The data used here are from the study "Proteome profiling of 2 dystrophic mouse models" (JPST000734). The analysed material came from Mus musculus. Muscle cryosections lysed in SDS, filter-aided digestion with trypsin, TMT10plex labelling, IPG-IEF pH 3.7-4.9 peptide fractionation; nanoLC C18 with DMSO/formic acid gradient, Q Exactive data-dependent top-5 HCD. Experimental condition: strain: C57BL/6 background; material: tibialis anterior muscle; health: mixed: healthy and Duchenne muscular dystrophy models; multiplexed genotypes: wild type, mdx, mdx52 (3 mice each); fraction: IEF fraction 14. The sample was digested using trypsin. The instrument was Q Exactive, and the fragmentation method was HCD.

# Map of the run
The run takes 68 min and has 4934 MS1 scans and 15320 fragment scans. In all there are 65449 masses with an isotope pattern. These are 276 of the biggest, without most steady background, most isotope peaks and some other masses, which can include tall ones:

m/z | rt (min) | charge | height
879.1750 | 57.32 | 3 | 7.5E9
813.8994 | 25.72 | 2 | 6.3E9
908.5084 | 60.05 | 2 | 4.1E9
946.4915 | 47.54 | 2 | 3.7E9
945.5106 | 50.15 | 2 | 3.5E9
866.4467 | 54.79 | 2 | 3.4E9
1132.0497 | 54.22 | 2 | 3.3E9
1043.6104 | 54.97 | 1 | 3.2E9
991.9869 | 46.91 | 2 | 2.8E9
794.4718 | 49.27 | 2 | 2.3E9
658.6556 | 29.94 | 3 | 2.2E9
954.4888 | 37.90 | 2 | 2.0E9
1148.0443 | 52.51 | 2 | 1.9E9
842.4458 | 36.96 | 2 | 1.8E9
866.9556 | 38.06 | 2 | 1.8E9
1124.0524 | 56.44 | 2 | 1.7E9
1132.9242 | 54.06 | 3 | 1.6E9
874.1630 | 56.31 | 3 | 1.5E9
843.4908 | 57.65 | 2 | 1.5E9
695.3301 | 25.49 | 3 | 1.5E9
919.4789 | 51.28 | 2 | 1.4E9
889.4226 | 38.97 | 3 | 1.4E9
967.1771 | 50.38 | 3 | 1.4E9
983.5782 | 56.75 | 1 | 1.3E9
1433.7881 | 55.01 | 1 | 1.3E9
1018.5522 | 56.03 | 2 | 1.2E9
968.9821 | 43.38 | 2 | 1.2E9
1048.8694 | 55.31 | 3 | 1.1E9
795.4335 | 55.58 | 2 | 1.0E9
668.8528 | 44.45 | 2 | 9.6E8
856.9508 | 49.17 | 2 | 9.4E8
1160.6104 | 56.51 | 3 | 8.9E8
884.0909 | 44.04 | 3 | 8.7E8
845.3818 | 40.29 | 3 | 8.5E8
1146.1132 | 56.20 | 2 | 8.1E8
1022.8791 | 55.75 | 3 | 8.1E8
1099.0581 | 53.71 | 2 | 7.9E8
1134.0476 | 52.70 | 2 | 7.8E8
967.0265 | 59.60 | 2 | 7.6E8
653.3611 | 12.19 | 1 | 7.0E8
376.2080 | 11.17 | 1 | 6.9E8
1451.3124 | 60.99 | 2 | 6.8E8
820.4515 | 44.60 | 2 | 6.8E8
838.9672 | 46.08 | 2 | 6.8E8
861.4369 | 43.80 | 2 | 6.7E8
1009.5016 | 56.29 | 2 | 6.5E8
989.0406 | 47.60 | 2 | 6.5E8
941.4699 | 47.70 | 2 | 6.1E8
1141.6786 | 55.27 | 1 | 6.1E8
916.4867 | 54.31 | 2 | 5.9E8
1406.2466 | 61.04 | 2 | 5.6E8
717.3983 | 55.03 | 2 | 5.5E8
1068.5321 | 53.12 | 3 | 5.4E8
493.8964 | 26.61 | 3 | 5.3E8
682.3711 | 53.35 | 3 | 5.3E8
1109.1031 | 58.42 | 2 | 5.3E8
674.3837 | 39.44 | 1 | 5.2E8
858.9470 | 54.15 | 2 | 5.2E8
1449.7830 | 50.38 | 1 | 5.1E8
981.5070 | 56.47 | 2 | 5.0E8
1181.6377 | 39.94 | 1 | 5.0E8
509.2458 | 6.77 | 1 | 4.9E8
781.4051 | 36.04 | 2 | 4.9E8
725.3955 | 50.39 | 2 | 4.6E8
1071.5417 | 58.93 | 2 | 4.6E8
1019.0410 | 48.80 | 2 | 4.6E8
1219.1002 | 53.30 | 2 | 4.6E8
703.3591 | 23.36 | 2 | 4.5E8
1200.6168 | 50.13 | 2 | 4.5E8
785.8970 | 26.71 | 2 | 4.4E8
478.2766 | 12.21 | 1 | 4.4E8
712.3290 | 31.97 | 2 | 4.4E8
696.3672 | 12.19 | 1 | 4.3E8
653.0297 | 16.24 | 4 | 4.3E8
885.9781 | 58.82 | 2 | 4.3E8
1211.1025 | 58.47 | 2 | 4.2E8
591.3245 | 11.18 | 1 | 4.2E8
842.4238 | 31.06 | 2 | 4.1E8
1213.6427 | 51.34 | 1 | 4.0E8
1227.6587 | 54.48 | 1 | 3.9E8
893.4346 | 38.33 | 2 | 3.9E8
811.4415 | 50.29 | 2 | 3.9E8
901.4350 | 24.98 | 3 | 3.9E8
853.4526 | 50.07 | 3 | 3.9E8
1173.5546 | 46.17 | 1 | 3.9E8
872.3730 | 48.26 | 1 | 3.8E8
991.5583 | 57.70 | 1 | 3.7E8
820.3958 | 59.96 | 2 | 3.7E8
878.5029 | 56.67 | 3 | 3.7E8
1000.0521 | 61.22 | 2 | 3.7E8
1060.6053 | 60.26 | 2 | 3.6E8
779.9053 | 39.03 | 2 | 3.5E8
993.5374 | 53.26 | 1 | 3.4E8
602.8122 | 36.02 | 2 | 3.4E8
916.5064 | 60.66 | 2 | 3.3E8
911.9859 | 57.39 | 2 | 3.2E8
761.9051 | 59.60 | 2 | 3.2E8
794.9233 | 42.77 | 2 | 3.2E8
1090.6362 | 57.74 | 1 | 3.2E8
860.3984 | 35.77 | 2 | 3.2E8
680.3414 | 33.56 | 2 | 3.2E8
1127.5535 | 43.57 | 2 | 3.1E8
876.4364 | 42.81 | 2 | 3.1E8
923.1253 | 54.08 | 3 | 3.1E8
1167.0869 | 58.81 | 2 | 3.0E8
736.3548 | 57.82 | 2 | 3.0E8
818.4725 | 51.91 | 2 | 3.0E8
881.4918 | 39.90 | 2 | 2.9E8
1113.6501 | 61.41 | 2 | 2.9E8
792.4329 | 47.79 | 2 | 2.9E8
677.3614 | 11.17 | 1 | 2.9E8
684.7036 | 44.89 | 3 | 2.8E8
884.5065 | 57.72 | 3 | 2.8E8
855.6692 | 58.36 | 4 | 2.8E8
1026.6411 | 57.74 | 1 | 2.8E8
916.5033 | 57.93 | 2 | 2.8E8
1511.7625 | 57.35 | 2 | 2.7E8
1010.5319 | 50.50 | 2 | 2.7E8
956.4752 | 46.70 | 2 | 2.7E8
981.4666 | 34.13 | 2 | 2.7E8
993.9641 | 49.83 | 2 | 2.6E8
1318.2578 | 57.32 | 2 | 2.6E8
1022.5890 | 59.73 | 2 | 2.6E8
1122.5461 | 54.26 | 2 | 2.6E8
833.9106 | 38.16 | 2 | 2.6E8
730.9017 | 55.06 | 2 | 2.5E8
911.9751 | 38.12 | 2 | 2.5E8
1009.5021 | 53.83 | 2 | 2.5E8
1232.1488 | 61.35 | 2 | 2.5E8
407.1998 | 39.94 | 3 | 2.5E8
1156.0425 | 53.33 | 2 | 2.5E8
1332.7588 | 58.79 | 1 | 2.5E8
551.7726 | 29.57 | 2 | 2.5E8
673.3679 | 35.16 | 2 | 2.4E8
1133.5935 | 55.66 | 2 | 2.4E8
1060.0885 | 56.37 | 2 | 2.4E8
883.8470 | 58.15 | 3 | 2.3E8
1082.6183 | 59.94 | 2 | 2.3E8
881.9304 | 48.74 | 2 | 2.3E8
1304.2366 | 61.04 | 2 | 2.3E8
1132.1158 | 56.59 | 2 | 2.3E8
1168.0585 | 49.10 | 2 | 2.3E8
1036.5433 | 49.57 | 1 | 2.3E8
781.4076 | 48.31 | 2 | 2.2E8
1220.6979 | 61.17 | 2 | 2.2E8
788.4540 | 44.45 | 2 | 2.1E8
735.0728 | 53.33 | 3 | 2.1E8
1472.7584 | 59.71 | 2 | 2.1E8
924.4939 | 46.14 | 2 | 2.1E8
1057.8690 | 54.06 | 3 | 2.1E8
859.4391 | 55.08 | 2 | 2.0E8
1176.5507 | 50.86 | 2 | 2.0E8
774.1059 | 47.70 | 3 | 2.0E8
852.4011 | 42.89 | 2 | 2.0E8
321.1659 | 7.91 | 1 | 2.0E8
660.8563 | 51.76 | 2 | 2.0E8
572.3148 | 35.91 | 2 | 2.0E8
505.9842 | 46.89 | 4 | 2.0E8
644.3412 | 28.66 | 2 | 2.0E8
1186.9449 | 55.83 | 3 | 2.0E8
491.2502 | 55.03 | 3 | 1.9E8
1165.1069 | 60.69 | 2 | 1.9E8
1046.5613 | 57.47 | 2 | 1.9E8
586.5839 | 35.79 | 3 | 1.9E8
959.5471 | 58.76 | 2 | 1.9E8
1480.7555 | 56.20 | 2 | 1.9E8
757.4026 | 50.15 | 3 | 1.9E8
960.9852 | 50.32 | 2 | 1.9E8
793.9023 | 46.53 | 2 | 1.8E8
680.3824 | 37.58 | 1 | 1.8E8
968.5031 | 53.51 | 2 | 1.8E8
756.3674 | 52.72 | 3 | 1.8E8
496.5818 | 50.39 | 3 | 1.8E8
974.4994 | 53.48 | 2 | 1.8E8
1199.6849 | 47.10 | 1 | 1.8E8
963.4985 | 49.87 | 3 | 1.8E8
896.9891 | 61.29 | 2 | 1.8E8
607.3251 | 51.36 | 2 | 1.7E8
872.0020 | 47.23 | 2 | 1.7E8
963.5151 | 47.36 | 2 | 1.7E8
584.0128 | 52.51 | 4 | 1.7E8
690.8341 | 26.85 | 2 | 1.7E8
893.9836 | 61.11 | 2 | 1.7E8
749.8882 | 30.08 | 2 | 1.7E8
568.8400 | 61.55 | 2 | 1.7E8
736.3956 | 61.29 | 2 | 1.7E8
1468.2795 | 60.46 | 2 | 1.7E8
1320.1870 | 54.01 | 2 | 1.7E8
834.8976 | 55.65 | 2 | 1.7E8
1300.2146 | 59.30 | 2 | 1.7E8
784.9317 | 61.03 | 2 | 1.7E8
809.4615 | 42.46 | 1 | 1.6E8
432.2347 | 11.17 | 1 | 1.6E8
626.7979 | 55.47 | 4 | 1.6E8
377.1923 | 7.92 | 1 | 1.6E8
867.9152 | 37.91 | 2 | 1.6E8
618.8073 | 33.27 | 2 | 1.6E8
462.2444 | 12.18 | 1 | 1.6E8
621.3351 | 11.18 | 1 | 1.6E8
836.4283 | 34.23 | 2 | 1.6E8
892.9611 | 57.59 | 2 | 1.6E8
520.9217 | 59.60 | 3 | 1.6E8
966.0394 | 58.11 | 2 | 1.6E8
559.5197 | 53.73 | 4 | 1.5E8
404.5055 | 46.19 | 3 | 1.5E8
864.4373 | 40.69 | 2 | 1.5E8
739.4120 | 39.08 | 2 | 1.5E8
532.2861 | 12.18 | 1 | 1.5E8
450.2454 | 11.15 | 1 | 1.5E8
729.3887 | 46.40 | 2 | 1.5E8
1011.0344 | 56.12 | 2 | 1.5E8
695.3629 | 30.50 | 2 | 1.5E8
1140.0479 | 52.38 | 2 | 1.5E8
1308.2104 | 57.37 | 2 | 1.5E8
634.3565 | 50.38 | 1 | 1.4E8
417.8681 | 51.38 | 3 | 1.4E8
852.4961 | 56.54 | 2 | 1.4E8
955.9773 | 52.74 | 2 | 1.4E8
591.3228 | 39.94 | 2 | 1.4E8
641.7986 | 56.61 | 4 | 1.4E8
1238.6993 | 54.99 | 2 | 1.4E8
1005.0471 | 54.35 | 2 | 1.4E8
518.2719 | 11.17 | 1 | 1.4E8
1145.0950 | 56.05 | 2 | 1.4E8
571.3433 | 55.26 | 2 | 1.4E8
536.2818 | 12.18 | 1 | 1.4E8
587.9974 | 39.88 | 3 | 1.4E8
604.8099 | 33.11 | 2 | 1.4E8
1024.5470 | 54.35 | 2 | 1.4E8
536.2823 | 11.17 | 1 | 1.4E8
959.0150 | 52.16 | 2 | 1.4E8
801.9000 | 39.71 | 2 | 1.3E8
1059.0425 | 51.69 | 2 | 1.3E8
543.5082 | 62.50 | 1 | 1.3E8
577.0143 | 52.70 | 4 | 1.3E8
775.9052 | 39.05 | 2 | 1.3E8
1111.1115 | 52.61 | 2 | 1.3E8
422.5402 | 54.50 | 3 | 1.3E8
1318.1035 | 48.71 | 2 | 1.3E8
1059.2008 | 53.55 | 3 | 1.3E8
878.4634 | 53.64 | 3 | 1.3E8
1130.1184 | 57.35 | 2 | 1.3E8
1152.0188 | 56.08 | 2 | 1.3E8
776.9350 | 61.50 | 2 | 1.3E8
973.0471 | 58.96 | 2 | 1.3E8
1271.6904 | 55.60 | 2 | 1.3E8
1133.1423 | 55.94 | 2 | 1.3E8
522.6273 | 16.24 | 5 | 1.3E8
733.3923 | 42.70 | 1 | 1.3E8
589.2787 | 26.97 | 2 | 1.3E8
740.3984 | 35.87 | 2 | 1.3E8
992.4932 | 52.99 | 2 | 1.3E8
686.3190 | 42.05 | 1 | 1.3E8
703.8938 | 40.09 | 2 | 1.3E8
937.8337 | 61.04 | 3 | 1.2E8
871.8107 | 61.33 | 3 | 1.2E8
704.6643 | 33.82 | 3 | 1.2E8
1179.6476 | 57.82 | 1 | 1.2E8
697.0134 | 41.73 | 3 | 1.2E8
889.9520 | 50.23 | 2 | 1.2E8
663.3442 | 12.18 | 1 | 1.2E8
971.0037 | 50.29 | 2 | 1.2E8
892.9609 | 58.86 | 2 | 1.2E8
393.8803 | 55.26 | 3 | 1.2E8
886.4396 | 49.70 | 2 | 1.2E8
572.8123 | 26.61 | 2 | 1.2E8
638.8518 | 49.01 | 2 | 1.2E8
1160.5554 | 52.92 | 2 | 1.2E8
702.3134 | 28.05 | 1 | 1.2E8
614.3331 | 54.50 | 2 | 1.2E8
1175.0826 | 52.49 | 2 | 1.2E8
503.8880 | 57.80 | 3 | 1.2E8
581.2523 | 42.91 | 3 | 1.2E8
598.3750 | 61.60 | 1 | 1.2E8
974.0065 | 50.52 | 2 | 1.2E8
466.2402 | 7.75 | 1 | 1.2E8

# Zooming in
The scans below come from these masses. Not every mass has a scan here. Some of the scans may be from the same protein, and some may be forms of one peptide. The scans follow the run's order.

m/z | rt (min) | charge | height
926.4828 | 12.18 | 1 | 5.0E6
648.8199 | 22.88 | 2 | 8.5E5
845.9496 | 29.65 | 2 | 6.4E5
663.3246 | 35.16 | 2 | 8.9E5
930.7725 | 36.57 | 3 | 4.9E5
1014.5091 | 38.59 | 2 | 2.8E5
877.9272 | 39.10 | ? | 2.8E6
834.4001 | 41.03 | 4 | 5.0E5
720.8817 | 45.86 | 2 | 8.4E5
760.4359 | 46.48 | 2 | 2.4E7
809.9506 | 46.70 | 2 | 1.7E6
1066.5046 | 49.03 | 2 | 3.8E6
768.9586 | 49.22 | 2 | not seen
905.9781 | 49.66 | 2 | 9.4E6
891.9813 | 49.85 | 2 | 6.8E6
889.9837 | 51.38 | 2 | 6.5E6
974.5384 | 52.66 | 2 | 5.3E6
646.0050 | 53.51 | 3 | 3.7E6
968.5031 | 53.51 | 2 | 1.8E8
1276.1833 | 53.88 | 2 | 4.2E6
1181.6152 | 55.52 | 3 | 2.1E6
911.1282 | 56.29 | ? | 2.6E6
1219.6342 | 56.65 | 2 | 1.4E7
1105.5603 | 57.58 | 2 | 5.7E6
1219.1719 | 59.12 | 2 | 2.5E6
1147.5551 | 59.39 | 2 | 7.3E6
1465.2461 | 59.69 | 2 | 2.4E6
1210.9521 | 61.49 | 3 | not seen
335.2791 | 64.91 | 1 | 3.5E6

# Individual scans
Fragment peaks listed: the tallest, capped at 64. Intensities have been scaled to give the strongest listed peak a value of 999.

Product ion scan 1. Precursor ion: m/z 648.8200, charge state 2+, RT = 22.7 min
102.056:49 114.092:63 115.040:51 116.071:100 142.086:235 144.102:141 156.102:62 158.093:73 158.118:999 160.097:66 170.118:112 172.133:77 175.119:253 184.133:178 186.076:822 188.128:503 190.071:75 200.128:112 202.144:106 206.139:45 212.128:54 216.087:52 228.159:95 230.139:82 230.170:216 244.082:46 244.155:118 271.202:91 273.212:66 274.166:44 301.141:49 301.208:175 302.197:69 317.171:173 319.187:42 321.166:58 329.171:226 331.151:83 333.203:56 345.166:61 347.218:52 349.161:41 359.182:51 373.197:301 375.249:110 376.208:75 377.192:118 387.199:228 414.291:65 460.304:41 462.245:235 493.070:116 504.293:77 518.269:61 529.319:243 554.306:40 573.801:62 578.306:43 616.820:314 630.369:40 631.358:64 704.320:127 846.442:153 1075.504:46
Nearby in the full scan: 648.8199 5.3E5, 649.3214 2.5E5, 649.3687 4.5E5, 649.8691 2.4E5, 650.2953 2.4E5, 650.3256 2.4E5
Peak labels: 175.119 is y(1), 301.208 is b(1), 414.291 is b(2), 529.319 is b(3), 630.369 is b(4), 846.442 is b(6), 158.093 is y(1)-NH3, 387.199 is y(3)-CH4SO, 704.320 is y(6)-CH4SO, 273.212 is a(1), 616.820 is precursor-CH4SO(2+), 102.056 is imm(E), 230.170 is intact tag
First choice: [TMT6plex]-ALDTTDM[Oxidation]ER - high, 90%

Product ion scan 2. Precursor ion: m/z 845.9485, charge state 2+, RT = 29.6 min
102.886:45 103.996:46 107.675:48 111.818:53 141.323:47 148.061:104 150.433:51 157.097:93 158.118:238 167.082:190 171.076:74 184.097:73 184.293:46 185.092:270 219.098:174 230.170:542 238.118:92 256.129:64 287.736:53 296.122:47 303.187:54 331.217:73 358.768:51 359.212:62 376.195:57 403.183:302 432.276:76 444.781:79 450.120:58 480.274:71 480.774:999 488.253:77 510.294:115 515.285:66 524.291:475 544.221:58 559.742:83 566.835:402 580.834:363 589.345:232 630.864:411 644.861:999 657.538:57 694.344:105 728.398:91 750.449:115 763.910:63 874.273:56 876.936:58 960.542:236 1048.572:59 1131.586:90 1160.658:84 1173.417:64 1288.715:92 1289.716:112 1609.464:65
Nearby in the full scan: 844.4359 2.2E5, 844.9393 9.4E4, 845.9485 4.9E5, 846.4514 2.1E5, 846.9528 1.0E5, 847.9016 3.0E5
Peak labels: 148.061 is y(1), 219.098 is y(2), 403.183 is y(4), 359.212 is b(1), 488.253 is b(2), 960.542 is b(4), 524.291 is b(5)(2+), 1160.658 is b(6), 580.834 is b(6)(2+), 1288.715 is b(7), 644.861 is b(7)(2+), 515.285 is b(5)-H2O(2+), 728.398 is b(9)-NH3(2+), 763.910 is b(10)-NH3(2+), 331.217 is a(1), 238.118 is int(PSA-H2O), 256.129 is int(PSA), 230.170 is intact tag, 1289.716 is b(7) isotope
First choice: [TMT6plex]-EEK[TMT6plex]DSLQPSAE - very high, 99%

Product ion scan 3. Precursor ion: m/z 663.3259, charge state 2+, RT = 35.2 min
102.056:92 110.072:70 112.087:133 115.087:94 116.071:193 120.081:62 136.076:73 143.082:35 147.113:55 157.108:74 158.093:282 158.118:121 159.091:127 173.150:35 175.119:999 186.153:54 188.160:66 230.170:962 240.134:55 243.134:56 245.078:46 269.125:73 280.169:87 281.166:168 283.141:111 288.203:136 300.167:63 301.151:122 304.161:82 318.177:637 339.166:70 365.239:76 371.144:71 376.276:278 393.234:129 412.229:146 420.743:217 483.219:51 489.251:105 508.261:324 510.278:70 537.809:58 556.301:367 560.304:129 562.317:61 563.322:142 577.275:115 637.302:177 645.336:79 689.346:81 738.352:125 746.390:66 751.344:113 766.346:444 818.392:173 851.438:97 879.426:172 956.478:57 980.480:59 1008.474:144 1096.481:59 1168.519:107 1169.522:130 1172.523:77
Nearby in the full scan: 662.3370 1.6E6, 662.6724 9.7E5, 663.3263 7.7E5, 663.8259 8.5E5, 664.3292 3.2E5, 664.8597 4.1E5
Peak labels: 175.119 is y(1), 318.177 is y(2), 560.304 is y(4), 689.346 is y(5), 818.392 is y(6), 393.234 is b(1), 508.261 is b(2), 637.302 is b(3), 766.346 is b(4), 879.426 is b(5), 1008.474 is b(6), 157.108 is y(1)-H2O, 158.093 is y(1)-NH3, 300.167 is y(2)-H2O, 301.151 is y(2)-NH3, 365.239 is a(1), 738.352 is a(4), 851.438 is a(5), 980.480 is a(6), 243.134 is int(EL), 245.078 is int(DE), 102.056 is imm(E), 112.087 is imm(R-NH3), 136.076 is imm(Y), 230.170 is intact tag
First choice: [TMT6plex]-YDEELEE[Methyl]R - high, 90%

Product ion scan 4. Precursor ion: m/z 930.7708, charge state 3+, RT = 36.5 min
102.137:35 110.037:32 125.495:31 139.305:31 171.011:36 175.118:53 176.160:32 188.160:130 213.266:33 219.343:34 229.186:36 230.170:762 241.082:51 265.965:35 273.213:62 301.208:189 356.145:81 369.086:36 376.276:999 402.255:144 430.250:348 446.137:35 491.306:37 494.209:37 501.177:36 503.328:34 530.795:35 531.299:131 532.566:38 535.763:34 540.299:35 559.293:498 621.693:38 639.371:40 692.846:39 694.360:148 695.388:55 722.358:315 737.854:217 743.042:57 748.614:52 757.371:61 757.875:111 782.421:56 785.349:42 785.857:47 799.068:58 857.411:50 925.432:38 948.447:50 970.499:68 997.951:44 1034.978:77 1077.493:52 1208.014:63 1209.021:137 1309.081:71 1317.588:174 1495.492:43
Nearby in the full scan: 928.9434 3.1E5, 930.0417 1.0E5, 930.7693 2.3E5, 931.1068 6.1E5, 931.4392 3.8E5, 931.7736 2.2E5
Peak labels: 376.276 is y(1), 491.306 is y(2), 695.388 is y(4), 782.421 is y(5), 970.499 is y(7), 692.846 is y(10)(2+), 757.371 is y(11)(2+), 857.411 is y(13)(2+), 1034.978 is y(16)(2+), 301.208 is b(1), 430.250 is b(2), 559.293 is b(3), 722.358 is b(4), 948.447 is b(6), 1077.493 is b(7), 1208.014 is b(19)(2+), 273.213 is a(1), 402.255 is a(2), 531.299 is a(3), 694.360 is a(4), 356.145 is int(PEE), 230.170 is intact tag, 757.875 is y(11)(2+) isotope
First choice: [TMT6plex]-AEEYPEEAEEREESTSGFDK[TMT6plex] - very high, 99%

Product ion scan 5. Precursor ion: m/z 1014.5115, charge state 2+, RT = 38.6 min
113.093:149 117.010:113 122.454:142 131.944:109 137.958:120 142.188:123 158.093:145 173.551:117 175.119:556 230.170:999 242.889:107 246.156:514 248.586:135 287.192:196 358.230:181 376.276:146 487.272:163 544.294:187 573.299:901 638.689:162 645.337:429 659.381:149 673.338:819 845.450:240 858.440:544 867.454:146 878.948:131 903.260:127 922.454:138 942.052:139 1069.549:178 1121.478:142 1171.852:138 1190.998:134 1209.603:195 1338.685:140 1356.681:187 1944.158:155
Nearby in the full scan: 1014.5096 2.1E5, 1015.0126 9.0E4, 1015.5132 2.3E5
Peak labels: 175.119 is y(1), 246.156 is y(2), 573.299 is y(5), 287.192 is b(1), 358.230 is b(2), 487.272 is b(3), 544.294 is b(4), 673.338 is b(5), 158.093 is y(1)-NH3, 645.337 is a(5), 230.170 is intact tag
First choice: [TMT6plex]-GAEGEPGIESGLEPTEAR - very high, 99%

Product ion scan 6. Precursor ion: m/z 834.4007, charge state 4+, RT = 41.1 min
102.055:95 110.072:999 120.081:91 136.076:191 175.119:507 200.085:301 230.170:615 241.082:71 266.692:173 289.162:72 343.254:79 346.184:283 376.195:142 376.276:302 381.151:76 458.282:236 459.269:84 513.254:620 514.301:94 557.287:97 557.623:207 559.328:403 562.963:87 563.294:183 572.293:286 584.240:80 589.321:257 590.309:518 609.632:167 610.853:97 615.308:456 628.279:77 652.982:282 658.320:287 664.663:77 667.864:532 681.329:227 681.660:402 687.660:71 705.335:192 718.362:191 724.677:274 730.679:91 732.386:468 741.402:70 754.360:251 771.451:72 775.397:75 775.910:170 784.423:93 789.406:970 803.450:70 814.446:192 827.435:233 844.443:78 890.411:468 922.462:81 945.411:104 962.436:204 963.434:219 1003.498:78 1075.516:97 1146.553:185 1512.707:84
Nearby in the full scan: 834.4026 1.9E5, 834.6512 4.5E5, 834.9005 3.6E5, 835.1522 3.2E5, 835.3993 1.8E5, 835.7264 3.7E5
Peak labels: 175.119 is y(1), 289.162 is y(2), 346.184 is y(3), 459.269 is y(4), 590.309 is y(5), 705.335 is y(6), 962.436 is y(8), 1075.516 is y(9), 1146.553 is y(10), 343.254 is b(1), 559.328 is b(3), 667.864 is b(8)(2+), 732.386 is b(9)(2+), 789.406 is b(10)(2+), 572.293 is b(11)(3+), 922.462 is b(12)(2+), 615.308 is b(12)(3+), 658.320 is b(13)(3+), 945.411 is y(8)-NH3, 381.151 is int(ENH), 102.055 is imm(E), 110.072 is imm(H), 230.170 is intact tag, 963.434 is y(8) isotope
First choice: [TMT6plex]-LTDTSK[TMT6plex]DDENHEESEALQEDMLGNR - very high, 99%

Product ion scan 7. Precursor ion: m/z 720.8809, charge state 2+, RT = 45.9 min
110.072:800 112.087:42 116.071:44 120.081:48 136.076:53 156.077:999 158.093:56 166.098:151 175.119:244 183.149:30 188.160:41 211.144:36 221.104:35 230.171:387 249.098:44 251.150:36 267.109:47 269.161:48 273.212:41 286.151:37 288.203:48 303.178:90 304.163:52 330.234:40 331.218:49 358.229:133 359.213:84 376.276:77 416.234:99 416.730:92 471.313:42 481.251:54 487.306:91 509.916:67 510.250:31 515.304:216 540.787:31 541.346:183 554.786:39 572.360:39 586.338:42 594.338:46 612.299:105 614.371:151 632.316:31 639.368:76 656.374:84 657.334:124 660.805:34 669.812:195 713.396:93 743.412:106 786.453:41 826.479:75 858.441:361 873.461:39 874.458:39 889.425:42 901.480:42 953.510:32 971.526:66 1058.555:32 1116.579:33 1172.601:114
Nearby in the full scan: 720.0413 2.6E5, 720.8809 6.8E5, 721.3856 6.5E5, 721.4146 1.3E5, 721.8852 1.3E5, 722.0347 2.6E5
Peak labels: 156.077 is y(1), 269.161 is y(2), 359.213 is b(1), 416.234 is b(2), 515.304 is b(3), 614.371 is b(4), 743.412 is b(5), 858.441 is b(6), 971.526 is b(7), 1058.555 is b(8), 1172.601 is b(10), 251.150 is y(2)-H2O, 953.510 is b(7)-H2O, 331.218 is a(1), 487.306 is a(3), 110.072 is imm(H), 230.171 is intact tag
First choice: [TMT6plex]-EGVVEDLSGGIH - very high, 99%

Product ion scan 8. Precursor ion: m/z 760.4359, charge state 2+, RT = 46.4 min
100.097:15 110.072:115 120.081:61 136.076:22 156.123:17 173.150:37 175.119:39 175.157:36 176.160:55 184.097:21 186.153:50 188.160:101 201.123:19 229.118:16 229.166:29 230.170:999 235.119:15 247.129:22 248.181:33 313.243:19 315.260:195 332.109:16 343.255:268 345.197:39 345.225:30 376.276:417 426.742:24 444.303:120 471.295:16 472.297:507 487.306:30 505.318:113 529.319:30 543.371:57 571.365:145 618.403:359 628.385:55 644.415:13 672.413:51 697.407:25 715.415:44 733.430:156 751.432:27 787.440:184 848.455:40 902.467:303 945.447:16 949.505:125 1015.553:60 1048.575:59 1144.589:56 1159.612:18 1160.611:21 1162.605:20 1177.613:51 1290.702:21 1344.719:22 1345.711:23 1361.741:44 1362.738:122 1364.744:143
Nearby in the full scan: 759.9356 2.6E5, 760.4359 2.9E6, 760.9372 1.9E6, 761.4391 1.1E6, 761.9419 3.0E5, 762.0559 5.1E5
Peak labels: 376.276 is y(1), 505.318 is y(2), 618.403 is y(3), 733.430 is y(4), 848.455 is y(5), 949.505 is y(6), 1048.575 is y(7), 1177.613 is y(8), 343.255 is b(1), 472.297 is b(2), 571.365 is b(3), 672.413 is b(4), 787.440 is b(5), 902.467 is b(6), 1015.553 is b(7), 1144.589 is b(8), 487.306 is y(2)-H2O, 715.415 is y(4)-H2O, 1159.612 is y(8)-H2O, 315.260 is a(1), 444.303 is a(2), 543.371 is a(3), 644.415 is a(4), 751.432 is precursor-H2O(2+), 201.123 is int(VT), 229.118 is int(EV), 332.109 is int(TDD), 230.170 is intact tag, 1160.611 is y(8)-H2O isotope
First choice: [TMT6plex]-LEVTDDLEK[TMT6plex] - very high, 99%

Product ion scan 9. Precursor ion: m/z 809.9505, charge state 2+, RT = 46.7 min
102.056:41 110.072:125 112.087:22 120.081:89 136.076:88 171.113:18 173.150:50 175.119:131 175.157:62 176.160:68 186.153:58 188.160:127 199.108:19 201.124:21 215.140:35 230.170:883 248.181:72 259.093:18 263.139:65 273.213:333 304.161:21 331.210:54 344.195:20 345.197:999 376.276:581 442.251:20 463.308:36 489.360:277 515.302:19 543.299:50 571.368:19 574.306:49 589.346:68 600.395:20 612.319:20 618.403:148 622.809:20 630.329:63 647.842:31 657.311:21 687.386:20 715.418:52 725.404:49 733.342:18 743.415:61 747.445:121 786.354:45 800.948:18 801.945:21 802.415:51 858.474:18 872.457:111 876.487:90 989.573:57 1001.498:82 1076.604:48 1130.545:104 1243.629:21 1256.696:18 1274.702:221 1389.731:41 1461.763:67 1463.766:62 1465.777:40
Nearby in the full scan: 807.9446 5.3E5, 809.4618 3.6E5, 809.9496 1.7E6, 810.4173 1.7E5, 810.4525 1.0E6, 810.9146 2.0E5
Peak labels: 376.276 is y(1), 489.360 is y(2), 618.403 is y(3), 747.445 is y(4), 876.487 is y(5), 989.573 is y(6), 1076.604 is y(7), 1274.702 is y(9), 345.197 is b(1), 442.251 is b(2), 543.299 is b(3), 630.329 is b(4), 743.415 is b(5), 872.457 is b(6), 1001.498 is b(7), 1130.545 is b(8), 1243.629 is b(9), 600.395 is y(3)-H2O, 858.474 is y(5)-H2O, 1256.696 is y(9)-H2O, 612.319 is b(4)-H2O, 725.404 is b(5)-H2O, 515.302 is a(3), 715.418 is a(5), 800.948 is precursor-H2O(2+), 171.113 is int(PT-CO), 199.108 is int(PT), 201.124 is int(SL), 259.093 is int(EE), 657.311 is int(PTSLEE), 102.056 is imm(E), 230.170 is intact tag
First choice: [TMT6plex]-DPTSLEEEIK[TMT6plex] - very high, 99%

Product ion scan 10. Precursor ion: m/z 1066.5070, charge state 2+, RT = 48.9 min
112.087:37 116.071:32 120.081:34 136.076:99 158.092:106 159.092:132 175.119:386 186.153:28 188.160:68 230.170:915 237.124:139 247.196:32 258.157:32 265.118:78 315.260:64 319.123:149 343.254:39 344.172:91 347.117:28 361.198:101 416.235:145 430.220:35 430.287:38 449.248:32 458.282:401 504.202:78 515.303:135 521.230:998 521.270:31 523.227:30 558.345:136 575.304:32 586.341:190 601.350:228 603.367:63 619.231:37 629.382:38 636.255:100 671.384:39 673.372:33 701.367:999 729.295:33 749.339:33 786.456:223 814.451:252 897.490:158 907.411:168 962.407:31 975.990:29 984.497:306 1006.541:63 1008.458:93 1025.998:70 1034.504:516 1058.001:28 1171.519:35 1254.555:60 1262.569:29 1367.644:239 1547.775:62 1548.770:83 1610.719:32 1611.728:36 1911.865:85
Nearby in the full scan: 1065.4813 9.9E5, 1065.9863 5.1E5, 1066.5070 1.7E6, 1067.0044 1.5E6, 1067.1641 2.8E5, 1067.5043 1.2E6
Peak labels: 175.119 is y(1), 361.198 is y(2), 521.230 is y(3), 636.255 is y(4), 749.339 is y(5), 907.411 is y(7), 1008.458 is y(8), 1171.519 is y(9), 458.282 is b(1), 515.303 is b(2), 586.341 is b(3), 701.367 is b(4), 814.451 is b(5), 158.092 is y(1)-NH3, 344.172 is y(2)-NH3, 504.202 is y(3)-NH3, 619.231 is y(4)-NH3, 1254.555 is y(10)-CH4SO, 1367.644 is y(11)-CH4SO, 1610.719 is y(14)-CH4SO, 897.490 is b(6)-CH4SO, 1547.775 is b(12)-CH4SO, 430.287 is a(1), 558.345 is a(3), 673.372 is a(4), 786.456 is a(5), 1034.504 is precursor-CH4SO(2+), 237.124 is int(YT-CO), 265.118 is int(YT), 319.123 is int(C[Carbamidomethyl]W-CO), 347.117 is int(C[Carbamidomethyl]W), 112.087 is imm(R-NH3), 136.076 is imm(Y), 159.092 is imm(W), 230.170 is intact tag, 1548.770 is b(12)-CH4SO isotope, 1611.728 is y(14)-CH4SO isotope
First choice: [TMT6plex]-K[Succinyl]GADIM[Oxidation]YTGTLDC[Carbamidomethyl]WR - high, 90%

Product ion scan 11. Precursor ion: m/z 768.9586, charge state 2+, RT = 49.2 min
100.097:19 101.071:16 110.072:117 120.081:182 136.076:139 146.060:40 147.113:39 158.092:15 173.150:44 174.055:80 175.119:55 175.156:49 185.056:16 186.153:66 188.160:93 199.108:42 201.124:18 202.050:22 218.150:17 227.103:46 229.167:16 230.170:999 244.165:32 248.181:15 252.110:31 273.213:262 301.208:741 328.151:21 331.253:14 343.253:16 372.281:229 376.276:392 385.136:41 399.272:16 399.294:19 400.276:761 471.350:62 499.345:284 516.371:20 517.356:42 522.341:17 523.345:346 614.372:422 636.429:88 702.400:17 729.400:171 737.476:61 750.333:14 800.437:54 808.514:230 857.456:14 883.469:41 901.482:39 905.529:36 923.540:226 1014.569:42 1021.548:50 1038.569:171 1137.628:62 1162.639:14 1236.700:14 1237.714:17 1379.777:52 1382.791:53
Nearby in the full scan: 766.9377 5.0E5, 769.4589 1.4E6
Peak labels: 376.276 is y(1), 523.345 is y(2), 636.429 is y(3), 737.476 is y(4), 808.514 is y(5), 923.540 is y(6), 1038.569 is y(7), 1137.628 is y(8), 1236.700 is y(9), 301.208 is b(1), 400.276 is b(2), 499.345 is b(3), 614.372 is b(4), 729.400 is b(5), 800.437 is b(6), 901.482 is b(7), 1014.569 is b(8), 905.529 is y(6)-H2O, 1021.548 is y(7)-NH3, 883.469 is b(7)-H2O, 273.213 is a(1), 372.281 is a(2), 471.350 is a(3), 120.081 is imm(F), 230.170 is intact tag, 1237.714 is y(9) isotope
First choice: [TMT6plex]-AVVN[Deamidated]DATIFK[TMT6plex] - very high, 99%

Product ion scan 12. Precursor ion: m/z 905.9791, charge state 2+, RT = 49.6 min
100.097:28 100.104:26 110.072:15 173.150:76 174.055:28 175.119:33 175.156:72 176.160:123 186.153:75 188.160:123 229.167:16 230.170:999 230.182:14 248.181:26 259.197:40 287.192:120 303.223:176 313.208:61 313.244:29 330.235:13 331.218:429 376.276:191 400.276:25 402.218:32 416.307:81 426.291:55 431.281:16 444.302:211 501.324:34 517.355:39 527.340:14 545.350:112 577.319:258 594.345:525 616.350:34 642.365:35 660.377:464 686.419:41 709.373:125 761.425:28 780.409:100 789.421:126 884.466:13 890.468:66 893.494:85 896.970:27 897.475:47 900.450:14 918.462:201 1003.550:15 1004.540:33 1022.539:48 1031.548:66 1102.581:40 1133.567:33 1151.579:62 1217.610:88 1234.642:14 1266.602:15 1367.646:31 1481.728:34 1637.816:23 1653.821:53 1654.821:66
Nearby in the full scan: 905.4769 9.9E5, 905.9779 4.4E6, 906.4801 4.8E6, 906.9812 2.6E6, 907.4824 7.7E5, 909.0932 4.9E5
Peak labels: 376.276 is y(1), 594.345 is y(2), 709.373 is y(3), 780.409 is y(4), 893.494 is y(5), 1022.539 is y(6), 1151.579 is y(7), 1266.602 is y(8), 1367.646 is y(9), 331.218 is b(1), 444.302 is b(2), 545.350 is b(3), 660.377 is b(4), 789.421 is b(5), 918.462 is b(6), 1031.548 is b(7), 1102.581 is b(8), 1217.610 is b(9), 577.319 is y(2)-NH3, 1133.567 is y(7)-H2O, 426.291 is b(2)-H2O, 527.340 is b(3)-H2O, 642.365 is b(4)-H2O, 900.450 is b(6)-H2O, 303.223 is a(1), 416.307 is a(2), 517.355 is a(3), 761.425 is a(5), 890.468 is a(6), 1003.550 is a(7), 896.970 is precursor-H2O(2+), 230.170 is intact tag, 897.475 is precursor-H2O(2+) isotope
First choice: [TMT6plex]-TLTDEELADW[Dioxidation]K[TMT6plex] - high, 90%

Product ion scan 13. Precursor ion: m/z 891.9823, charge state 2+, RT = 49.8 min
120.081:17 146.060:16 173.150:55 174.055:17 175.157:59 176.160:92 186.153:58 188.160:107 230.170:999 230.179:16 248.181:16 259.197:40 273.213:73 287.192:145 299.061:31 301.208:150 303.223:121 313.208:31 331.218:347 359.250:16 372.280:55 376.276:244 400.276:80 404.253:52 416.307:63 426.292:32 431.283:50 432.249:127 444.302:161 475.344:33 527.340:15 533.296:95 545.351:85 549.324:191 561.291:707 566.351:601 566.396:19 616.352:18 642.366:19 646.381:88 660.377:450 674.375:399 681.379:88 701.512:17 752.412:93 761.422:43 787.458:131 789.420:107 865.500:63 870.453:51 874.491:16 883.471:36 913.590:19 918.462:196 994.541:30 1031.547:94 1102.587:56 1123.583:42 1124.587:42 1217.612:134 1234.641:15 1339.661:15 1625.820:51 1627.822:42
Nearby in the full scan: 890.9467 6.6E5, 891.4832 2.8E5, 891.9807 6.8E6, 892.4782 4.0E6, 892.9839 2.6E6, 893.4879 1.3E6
Compared with scan 12, this peptide measures about 27.99 Da lighter. Recurring here: that scan's b(3), b(4), b(5), b(6), b(7), b(8), b(9) and y(1). Shifted by that mass: that scan's y(2) to 566.351, y(3) to 681.379, y(4) to 752.412, y(5) to 865.500, y(6) to 994.541.
Peak labels: 376.276 is y(1), 566.351 is y(2), 681.379 is y(3), 752.412 is y(4), 865.500 is y(5), 994.541 is y(6), 1123.583 is y(7), 1339.661 is y(9), 331.218 is b(1), 444.302 is b(2), 545.351 is b(3), 660.377 is b(4), 789.420 is b(5), 918.462 is b(6), 1031.547 is b(7), 1102.587 is b(8), 1217.612 is b(9), 359.250 is y(1)-NH3, 549.324 is y(2)-NH3, 426.292 is b(2)-H2O, 527.340 is b(3)-H2O, 642.366 is b(4)-H2O, 303.223 is a(1), 416.307 is a(2), 761.422 is a(5), 883.471 is precursor-NH3(2+), 230.170 is intact tag, 1124.587 is y(7) isotope
First choice: [TMT6plex]-TLTDEELADW[Trp->Kynurenin]K[TMT6plex] - high, 90%

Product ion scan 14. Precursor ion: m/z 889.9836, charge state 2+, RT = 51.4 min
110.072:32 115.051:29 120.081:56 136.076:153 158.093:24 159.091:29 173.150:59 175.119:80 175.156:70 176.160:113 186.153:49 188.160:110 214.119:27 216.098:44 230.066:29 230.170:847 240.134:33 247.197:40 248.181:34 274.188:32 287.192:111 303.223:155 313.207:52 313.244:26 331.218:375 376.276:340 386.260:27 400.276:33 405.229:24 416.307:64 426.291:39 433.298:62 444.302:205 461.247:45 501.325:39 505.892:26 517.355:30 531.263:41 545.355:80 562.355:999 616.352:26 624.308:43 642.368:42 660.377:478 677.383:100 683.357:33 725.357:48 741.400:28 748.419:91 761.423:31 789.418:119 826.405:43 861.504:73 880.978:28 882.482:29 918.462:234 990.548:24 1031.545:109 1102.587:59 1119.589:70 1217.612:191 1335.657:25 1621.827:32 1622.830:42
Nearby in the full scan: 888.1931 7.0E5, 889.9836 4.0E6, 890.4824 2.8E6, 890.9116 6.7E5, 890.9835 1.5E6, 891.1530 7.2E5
Compared with scan 13, this peptide measures about 4.00 Da lighter. Shared peaks include scan 13's b(3), b(4), b(5), b(6), b(7), b(8), b(9) and y(1). Shifted by that mass: scan 13's y(2) to 562.355, y(3) to 677.383, y(4) to 748.419, y(5) to 861.504, y(6) to 990.548.
Peak labels: 376.276 is y(1), 562.355 is y(2), 677.383 is y(3), 748.419 is y(4), 861.504 is y(5), 990.548 is y(6), 1119.589 is y(7), 1335.657 is y(9), 331.218 is b(1), 444.302 is b(2), 545.355 is b(3), 660.377 is b(4), 789.418 is b(5), 918.462 is b(6), 1031.545 is b(7), 1102.587 is b(8), 1217.612 is b(9), 426.291 is b(2)-H2O, 642.368 is b(4)-H2O, 303.223 is a(1), 416.307 is a(2), 517.355 is a(3), 761.423 is a(5), 880.978 is precursor-H2O(2+), 159.091 is imm(W), 230.170 is intact tag
First choice: [TMT6plex]-TLTDEELADWK[TMT6plex] - very high, 99%

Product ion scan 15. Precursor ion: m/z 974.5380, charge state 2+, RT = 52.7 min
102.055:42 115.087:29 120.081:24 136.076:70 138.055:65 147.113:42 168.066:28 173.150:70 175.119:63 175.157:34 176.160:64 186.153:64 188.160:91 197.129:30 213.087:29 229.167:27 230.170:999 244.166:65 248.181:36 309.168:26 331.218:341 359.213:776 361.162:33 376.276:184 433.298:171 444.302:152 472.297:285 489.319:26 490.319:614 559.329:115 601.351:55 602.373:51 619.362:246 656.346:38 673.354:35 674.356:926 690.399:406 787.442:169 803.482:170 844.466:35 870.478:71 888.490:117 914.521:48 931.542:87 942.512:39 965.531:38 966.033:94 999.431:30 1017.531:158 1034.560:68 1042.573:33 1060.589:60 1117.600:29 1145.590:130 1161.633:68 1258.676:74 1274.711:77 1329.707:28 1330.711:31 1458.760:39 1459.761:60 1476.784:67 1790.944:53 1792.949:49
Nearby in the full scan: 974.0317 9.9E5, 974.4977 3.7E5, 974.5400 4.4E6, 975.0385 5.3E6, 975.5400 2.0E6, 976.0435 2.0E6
Peak labels: 376.276 is y(1), 888.490 is y(5), 1017.531 is y(6), 1258.676 is y(8), 1476.784 is y(10), 359.213 is b(1), 472.297 is b(2), 690.399 is b(4), 931.542 is b(6), 1060.589 is b(7), 619.362 is y(3)-NH3, 870.478 is y(5)-H2O, 1458.760 is y(10)-H2O, 1459.761 is y(10)-NH3, 914.521 is b(6)-NH3, 1042.573 is b(7)-H2O, 331.218 is a(1), 444.302 is a(2), 965.531 is precursor-H2O(2+), 966.033 is precursor-NH3(2+), 102.055 is imm(E), 120.081 is imm(F), 230.170 is intact tag
First choice: [TMT6plex]-EIAFQLEHDLM[Oxidation]K[TMT6plex] - very low, 20%; or [TMT6plex]-EIAFQLHEDLM[Oxidation]K[TMT6plex] - very low, 20%; or [TMT6plex]-EIFAQLHEDLM[Oxidation]K[TMT6plex] - very low, 15%; or [TMT6plex]-EIAFLQHEDLM[Oxidation]K[TMT6plex] - very low, 15%; or anything else - very low, 30%
The order of two neighbouring residues is in doubt.

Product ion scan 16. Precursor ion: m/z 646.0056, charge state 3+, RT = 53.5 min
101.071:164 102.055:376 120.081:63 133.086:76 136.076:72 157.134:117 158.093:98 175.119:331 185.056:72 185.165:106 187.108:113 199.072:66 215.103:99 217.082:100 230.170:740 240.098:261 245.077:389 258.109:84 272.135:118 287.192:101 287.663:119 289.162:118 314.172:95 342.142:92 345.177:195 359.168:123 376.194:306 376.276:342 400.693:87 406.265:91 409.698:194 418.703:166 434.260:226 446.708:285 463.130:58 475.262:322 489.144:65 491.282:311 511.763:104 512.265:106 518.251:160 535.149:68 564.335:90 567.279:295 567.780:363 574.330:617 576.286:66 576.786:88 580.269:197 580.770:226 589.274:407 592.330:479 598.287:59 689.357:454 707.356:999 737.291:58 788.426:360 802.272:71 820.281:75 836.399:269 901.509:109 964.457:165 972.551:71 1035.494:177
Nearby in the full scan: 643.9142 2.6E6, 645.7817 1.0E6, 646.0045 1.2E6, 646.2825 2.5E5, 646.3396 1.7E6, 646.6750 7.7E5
Peak labels: 175.119 is y(1), 289.162 is y(2), 376.194 is y(3), 475.262 is y(4), 574.330 is y(5), 689.357 is y(6), 788.426 is y(7), 901.509 is y(8), 972.551 is y(9), 287.192 is b(1), 434.260 is b(2), 491.282 is b(3), 592.330 is b(4), 707.356 is b(5), 836.399 is b(6), 964.457 is b(7), 1035.494 is b(8), 158.093 is y(1)-NH3, 272.135 is y(2)-NH3, 359.168 is y(3)-NH3, 406.265 is a(2), 564.335 is a(4), 187.108 is int(VS), 199.072 is int(TD-H2O), 215.103 is int(VD), 217.082 is int(TD), 240.098 is int(EQ-H2O), 245.077 is int(DE), 258.109 is int(EQ), 314.172 is int(VDV), 101.071 is imm(Q), 102.055 is imm(E), 120.081 is imm(F), 230.170 is intact tag
First choice: [TMT6plex]-GFGTDEQAIVDVVSNR - very high, 99%

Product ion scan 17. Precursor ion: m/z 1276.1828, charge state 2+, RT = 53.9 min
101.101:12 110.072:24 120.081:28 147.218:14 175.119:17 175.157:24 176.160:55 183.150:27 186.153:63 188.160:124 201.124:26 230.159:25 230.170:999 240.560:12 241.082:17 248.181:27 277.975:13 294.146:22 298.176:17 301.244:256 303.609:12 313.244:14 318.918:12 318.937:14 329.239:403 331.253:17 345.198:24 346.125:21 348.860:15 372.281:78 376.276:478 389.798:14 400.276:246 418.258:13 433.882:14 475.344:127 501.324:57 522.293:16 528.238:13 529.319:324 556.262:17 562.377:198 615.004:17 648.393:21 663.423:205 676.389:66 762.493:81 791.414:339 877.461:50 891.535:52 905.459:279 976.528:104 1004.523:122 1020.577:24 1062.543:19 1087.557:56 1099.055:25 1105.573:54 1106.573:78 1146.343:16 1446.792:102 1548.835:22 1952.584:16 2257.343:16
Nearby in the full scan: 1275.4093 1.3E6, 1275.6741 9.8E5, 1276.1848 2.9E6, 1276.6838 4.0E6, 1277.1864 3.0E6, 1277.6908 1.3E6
Peak labels: 376.276 is y(1), 475.344 is y(2), 562.377 is y(3), 663.423 is y(4), 762.493 is y(5), 891.535 is y(6), 1020.577 is y(7), 1446.792 is y(11), 329.239 is b(1), 400.276 is b(2), 529.319 is b(3), 676.389 is b(4), 791.414 is b(5), 905.459 is b(6), 1004.523 is b(7), 1105.573 is b(8), 1087.557 is b(8)-H2O, 301.244 is a(1), 372.281 is a(2), 501.324 is a(3), 648.393 is a(4), 877.461 is a(6), 976.528 is a(7), 201.124 is int(VT), 298.176 is int(VTP), 346.125 is int(SEE), 556.262 is int(PLSEE), 120.081 is imm(F), 230.170 is intact tag
First choice: [TMT6plex]-VAEFN[Deamidated]NVTPLSEEEVTSVK[TMT6plex] - very high, 98%

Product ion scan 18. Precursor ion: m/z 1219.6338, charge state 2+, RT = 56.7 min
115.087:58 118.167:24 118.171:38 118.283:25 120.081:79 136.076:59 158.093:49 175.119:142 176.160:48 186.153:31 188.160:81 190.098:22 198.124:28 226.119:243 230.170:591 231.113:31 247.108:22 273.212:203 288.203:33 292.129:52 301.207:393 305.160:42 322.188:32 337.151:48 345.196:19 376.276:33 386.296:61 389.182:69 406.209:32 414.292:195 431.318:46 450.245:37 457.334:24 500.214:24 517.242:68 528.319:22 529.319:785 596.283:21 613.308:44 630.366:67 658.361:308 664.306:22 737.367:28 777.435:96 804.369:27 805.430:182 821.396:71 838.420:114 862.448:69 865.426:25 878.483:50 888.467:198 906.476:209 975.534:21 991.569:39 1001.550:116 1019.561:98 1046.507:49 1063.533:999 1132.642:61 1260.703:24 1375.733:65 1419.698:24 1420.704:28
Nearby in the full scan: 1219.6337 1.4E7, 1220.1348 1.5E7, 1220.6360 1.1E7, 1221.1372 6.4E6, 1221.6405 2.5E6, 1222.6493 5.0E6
Peak labels: 175.119 is y(1), 322.188 is y(2), 450.245 is y(3), 613.308 is y(4), 838.420 is y(6), 1063.533 is y(8), 1419.698 is y(11), 301.207 is b(1), 414.292 is b(2), 529.319 is b(3), 658.361 is b(4), 805.430 is b(5), 906.476 is b(6), 1019.561 is b(7), 1132.642 is b(8), 1260.703 is b(9), 1375.733 is b(10), 158.093 is y(1)-NH3, 305.160 is y(2)-NH3, 596.283 is y(4)-NH3, 821.396 is y(6)-NH3, 1046.507 is y(8)-NH3, 888.467 is b(6)-H2O, 1001.550 is b(7)-H2O, 273.212 is a(1), 386.296 is a(2), 630.366 is a(4), 777.435 is a(5), 878.483 is a(6), 991.569 is a(7), 198.124 is int(PQ-CO), 226.119 is int(PQ), 292.129 is int(QY), 389.182 is int(PQY), 517.242 is int(QPQY), 664.306 is int(PQYQF), 120.081 is imm(F), 136.076 is imm(Y), 230.170 is intact tag, 1420.704 is y(11) isotope
First choice: [TMT6plex]-ALDEFTIIQDPQPQYQFR - very high, 99%

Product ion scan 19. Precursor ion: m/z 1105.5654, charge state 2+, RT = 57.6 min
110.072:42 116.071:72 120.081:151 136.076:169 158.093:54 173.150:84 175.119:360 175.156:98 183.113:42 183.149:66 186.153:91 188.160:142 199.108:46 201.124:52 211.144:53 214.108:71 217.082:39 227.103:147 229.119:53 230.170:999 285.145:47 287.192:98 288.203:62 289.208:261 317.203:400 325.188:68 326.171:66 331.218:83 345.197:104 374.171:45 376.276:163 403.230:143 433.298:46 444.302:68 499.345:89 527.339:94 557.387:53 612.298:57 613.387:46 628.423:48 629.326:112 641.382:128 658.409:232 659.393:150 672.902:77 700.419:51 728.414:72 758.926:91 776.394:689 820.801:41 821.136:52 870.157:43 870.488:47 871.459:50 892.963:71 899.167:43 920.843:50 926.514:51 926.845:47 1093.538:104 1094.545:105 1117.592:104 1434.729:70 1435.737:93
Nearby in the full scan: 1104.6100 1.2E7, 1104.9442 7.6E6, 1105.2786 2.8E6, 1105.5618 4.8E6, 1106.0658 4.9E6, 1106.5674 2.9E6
Peak labels: 175.119 is y(1), 403.230 is y(3), 629.326 is y(5), 776.394 is y(6), 1117.592 is y(9), 317.203 is b(1), 527.339 is b(3), 641.382 is b(4), 728.414 is b(5), 1093.538 is b(8), 1434.729 is b(11), 158.093 is y(1)-NH3, 612.298 is y(5)-NH3, 289.208 is a(1), 499.345 is a(3), 613.387 is a(4), 700.419 is a(5), 183.149 is int(PL-CO), 199.108 is int(PE-CO), 201.124 is int(DL-CO), 211.144 is int(PL), 227.103 is int(PE), 229.119 is int(DL), 325.188 is int(PLN), 326.171 is int(PEV), 374.171 is int(FPE), 120.081 is imm(F), 136.076 is imm(Y), 230.170 is intact tag, 1094.545 is b(8) isotope, 1435.737 is b(11) isotope
First choice: [TMT6plex]-SPLNSYSDLIDFPEVER - very high, 99%

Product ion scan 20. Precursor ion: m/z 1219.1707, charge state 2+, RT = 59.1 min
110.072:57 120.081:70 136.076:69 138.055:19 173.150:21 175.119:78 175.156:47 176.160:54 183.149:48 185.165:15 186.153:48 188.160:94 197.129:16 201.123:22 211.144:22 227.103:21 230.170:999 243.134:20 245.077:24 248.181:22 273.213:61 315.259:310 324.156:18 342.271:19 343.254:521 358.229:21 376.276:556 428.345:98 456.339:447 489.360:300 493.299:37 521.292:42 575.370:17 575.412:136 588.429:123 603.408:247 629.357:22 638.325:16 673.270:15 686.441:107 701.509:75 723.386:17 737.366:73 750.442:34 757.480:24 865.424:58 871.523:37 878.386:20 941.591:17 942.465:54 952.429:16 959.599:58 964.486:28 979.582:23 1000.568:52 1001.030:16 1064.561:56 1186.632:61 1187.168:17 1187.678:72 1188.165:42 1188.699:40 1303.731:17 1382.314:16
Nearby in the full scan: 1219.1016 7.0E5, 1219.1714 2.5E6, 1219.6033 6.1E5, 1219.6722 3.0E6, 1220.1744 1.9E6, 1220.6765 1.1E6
Peak labels: 376.276 is y(1), 489.360 is y(2), 588.429 is y(3), 701.509 is y(4), 959.599 is y(6), 343.254 is b(1), 456.339 is b(2), 603.408 is b(3), 750.442 is b(4), 1064.561 is b(7), 941.591 is y(6)-H2O, 686.441 is b(4)-CH4SO, 757.480 is b(5)-CH4SO, 871.523 is b(6)-CH4SO, 1000.568 is b(7)-CH4SO, 1186.632 is b(9)-CH4SO, 315.259 is a(1), 428.345 is a(2), 575.412 is a(3), 1187.168 is precursor-CH4SO(2+), 243.134 is int(EL), 245.077 is int(DE), 120.081 is imm(F), 230.170 is intact tag
First choice: [TMT6plex]-LLFM[Oxidation]ANEADLDEELVIK[TMT6plex] - very high, 99%

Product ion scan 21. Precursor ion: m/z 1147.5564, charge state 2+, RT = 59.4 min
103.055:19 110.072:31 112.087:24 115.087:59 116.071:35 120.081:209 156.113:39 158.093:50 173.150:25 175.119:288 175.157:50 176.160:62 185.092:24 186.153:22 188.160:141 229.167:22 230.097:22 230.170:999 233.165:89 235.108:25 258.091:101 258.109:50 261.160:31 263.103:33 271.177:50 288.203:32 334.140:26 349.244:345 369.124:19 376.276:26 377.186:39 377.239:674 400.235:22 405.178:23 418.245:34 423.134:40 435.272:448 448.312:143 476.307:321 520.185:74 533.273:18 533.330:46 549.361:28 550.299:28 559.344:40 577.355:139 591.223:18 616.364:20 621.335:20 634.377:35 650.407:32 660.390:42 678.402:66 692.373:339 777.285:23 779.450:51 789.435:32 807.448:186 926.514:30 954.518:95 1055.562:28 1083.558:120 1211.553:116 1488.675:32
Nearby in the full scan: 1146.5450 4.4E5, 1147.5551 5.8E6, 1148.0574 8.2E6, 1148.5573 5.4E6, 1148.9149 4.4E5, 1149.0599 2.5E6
Peak labels: 175.119 is y(1), 288.203 is y(2), 435.272 is y(3), 550.299 is y(4), 621.335 is y(5), 692.373 is y(6), 1211.553 is y(10), 377.239 is b(1), 476.307 is b(2), 577.355 is b(3), 678.402 is b(4), 807.448 is b(5), 954.518 is b(6), 1083.558 is b(7), 158.093 is y(1)-NH3, 271.177 is y(2)-NH3, 418.245 is y(3)-NH3, 533.273 is y(4)-NH3, 559.344 is b(3)-H2O, 660.390 is b(4)-H2O, 789.435 is b(5)-H2O, 349.244 is a(1), 448.312 is a(2), 549.361 is a(3), 650.407 is a(4), 779.450 is a(5), 926.514 is a(6), 1055.562 is a(7), 230.097 is int(PC[Carbamidomethyl]-CO), 233.165 is int(FI-CO), 235.108 is int(FD-CO), 258.091 is int(PC[Carbamidomethyl]), 258.109 is int(DAA), 261.160 is int(FI), 263.103 is int(FD), 334.140 is int(FDA), 405.178 is int(FDAA), 423.134 is int(C[Carbamidomethyl]FD), 520.185 is int(PC[Carbamidomethyl]FD), 591.223 is int(PC[Carbamidomethyl]FDA), 112.087 is imm(R-NH3), 120.081 is imm(F), 230.170 is intact tag
First choice: [TMT6plex]-FVTTEFEPC[Carbamidomethyl]FDAADFIR - very high, 99%

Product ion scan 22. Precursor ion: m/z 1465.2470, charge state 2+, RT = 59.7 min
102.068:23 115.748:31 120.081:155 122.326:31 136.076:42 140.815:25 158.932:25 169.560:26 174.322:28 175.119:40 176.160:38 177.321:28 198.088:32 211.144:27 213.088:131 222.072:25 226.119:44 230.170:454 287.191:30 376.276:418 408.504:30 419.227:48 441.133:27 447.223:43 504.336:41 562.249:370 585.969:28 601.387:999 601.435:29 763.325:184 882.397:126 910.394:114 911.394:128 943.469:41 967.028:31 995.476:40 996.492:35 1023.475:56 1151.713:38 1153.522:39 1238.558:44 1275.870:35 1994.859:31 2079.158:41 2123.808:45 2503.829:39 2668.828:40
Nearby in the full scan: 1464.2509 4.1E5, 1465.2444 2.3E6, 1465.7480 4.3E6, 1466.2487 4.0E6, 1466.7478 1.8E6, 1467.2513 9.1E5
Peak labels: 376.276 is y(1), 504.336 is y(2), 601.387 is y(3), 287.191 is b(1), 447.223 is b(2), 562.249 is b(3), 763.325 is b(5), 910.394 is b(6), 1023.475 is b(7), 419.227 is a(2), 882.397 is a(6), 995.476 is a(7), 211.144 is int(IP), 213.088 is int(PD), 226.119 is int(PQ), 120.081 is imm(F), 136.076 is imm(Y), 230.170 is intact tag, 911.394 is b(6) isotope
First choice: [TMT6plex]-GC[Carbamidomethyl]DSNFIENVLGYPDFASIPQK[TMT6plex] - high, 90%

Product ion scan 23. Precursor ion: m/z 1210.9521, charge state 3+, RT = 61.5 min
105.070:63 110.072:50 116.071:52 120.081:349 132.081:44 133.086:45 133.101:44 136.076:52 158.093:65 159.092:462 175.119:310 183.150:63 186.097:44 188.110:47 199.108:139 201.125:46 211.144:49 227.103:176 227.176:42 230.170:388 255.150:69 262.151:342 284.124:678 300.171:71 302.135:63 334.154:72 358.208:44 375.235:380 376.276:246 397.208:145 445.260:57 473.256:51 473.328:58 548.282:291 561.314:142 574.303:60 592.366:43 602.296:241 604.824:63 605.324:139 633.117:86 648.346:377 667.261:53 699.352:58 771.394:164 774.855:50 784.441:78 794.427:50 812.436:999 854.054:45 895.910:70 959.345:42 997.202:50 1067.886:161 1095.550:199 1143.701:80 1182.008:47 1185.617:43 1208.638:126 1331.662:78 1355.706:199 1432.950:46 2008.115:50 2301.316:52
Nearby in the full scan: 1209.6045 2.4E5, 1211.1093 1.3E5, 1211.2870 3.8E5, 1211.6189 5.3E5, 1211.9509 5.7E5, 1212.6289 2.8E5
Peak labels: 175.119 is y(1), 262.151 is y(2), 375.235 is y(3), 561.314 is y(4), 648.346 is y(5), 1331.662 is y(11), 473.256 is b(3), 602.296 is b(4), 699.352 is b(5), 812.436 is b(6), 1095.550 is b(9), 1208.638 is b(10), 1355.706 is b(11), 158.093 is y(1)-NH3, 358.208 is y(3)-NH3, 794.427 is b(6)-H2O, 445.260 is a(3), 574.303 is a(4), 784.441 is a(6), 183.150 is int(PL-CO), 199.108 is int(PT), 201.125 is int(VT), 211.144 is int(PL), 227.103 is int(EP), 227.176 is int(LL), 284.124 is int(PEG), 300.171 is int(WL), 334.154 is int(FW), 397.208 is int(LPEG), 120.081 is imm(F), 159.092 is imm(W), 230.170 is intact tag
First choice: [TMT6plex]-GGEEPLPEGLFWLLVTGQM[Oxidation]PTEEQVSWLSR - high, 90%

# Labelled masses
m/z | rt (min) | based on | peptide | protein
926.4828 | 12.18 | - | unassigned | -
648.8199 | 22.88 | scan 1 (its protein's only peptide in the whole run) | [TMT6plex]-ALDTTDM[Oxidation]ER | Supt6h (rests on one peptide)
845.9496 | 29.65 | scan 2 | [TMT6plex]-EEK[TMT6plex]DSLQPSAE | Thrap3
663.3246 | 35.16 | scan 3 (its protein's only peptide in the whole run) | [TMT6plex]-YDEELEE[Methyl]R | Tagln (rests on one peptide)
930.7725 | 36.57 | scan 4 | [TMT6plex]-AEEYPEEAEEREESTSGFDK[TMT6plex] | Thrap3
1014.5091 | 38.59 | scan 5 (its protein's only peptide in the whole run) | [TMT6plex]-GAEGEPGIESGLEPTEAR | Nbr1 (rests on one peptide)
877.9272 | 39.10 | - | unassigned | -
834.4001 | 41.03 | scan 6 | [TMT6plex]-LTDTSK[TMT6plex]DDENHEESEALQEDMLGNR | Ccar1
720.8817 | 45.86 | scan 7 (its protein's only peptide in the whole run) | [TMT6plex]-EGVVEDLSGGIH | St3gal5 (rests on one peptide)
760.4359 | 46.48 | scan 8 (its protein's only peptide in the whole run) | [TMT6plex]-LEVTDDLEK[TMT6plex] | Ppm1a (rests on one peptide)
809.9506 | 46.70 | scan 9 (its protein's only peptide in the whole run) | [TMT6plex]-DPTSLEEEIK[TMT6plex] | Gpat4 (rests on one peptide)
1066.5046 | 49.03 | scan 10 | [TMT6plex]-K[Succinyl]GADIM[Oxidation]YTGTLDC[Carbamidomethyl]WR | Slc25a4
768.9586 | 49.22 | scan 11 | [TMT6plex]-AVVN[Deamidated]DATIFK[TMT6plex] | Cul5
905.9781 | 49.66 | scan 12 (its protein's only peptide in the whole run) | [TMT6plex]-TLTDEELADW[Dioxidation]K[TMT6plex] | Stat3 (rests on one peptide)
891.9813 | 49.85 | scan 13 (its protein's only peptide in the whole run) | [TMT6plex]-TLTDEELADW[Trp->Kynurenin]K[TMT6plex] | Stat3 (rests on one peptide)
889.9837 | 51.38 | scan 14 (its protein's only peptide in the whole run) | [TMT6plex]-TLTDEELADWK[TMT6plex] | Stat3 (rests on one peptide)
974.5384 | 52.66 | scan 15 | [TMT6plex]-EIAFQLEHDLM[Oxidation]K[TMT6plex] (only a guess) | -
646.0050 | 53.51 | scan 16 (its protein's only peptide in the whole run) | [TMT6plex]-GFGTDEQAIVDVVSNR | Anxa7 (rests on one peptide)
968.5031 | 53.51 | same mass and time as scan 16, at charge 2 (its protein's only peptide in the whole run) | [TMT6plex]-GFGTDEQAIVDVVSNR | Anxa7 (rests on one peptide)
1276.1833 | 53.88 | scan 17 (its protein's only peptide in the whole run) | [TMT6plex]-VAEFN[Deamidated]NVTPLSEEEVTSVK[TMT6plex] | Map4 (rests on one peptide)
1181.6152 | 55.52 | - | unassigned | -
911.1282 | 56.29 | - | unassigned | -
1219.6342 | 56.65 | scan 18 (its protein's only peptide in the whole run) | [TMT6plex]-ALDEFTIIQDPQPQYQFR | C1ra (or a close relative) (rests on one peptide)
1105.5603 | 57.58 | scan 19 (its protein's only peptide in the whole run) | [TMT6plex]-SPLNSYSDLIDFPEVER | Ifit3 (rests on one peptide)
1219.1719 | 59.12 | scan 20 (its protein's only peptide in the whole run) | [TMT6plex]-LLFM[Oxidation]ANEADLDEELVIK[TMT6plex] | Eif2b3 (rests on one peptide)
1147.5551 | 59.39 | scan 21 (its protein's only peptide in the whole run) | [TMT6plex]-FVTTEFEPC[Carbamidomethyl]FDAADFIR | Gatm (rests on one peptide)
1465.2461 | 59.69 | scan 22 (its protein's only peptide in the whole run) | [TMT6plex]-GC[Carbamidomethyl]DSNFIENVLGYPDFASIPQK[TMT6plex] | Sec24b (rests on one peptide)
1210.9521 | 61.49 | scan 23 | [TMT6plex]-GGEEPLPEGLFWLLVTGQM[Oxidation]PTEEQVSWLSR | Cs
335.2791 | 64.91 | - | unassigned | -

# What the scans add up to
- Scans 2 and 4: 2 peptides of Thyroid hormone receptor-associated protein 3 (Thrap3, Q569Z6). These scans cover residues 789-808 and 941-951 of its 951 residues.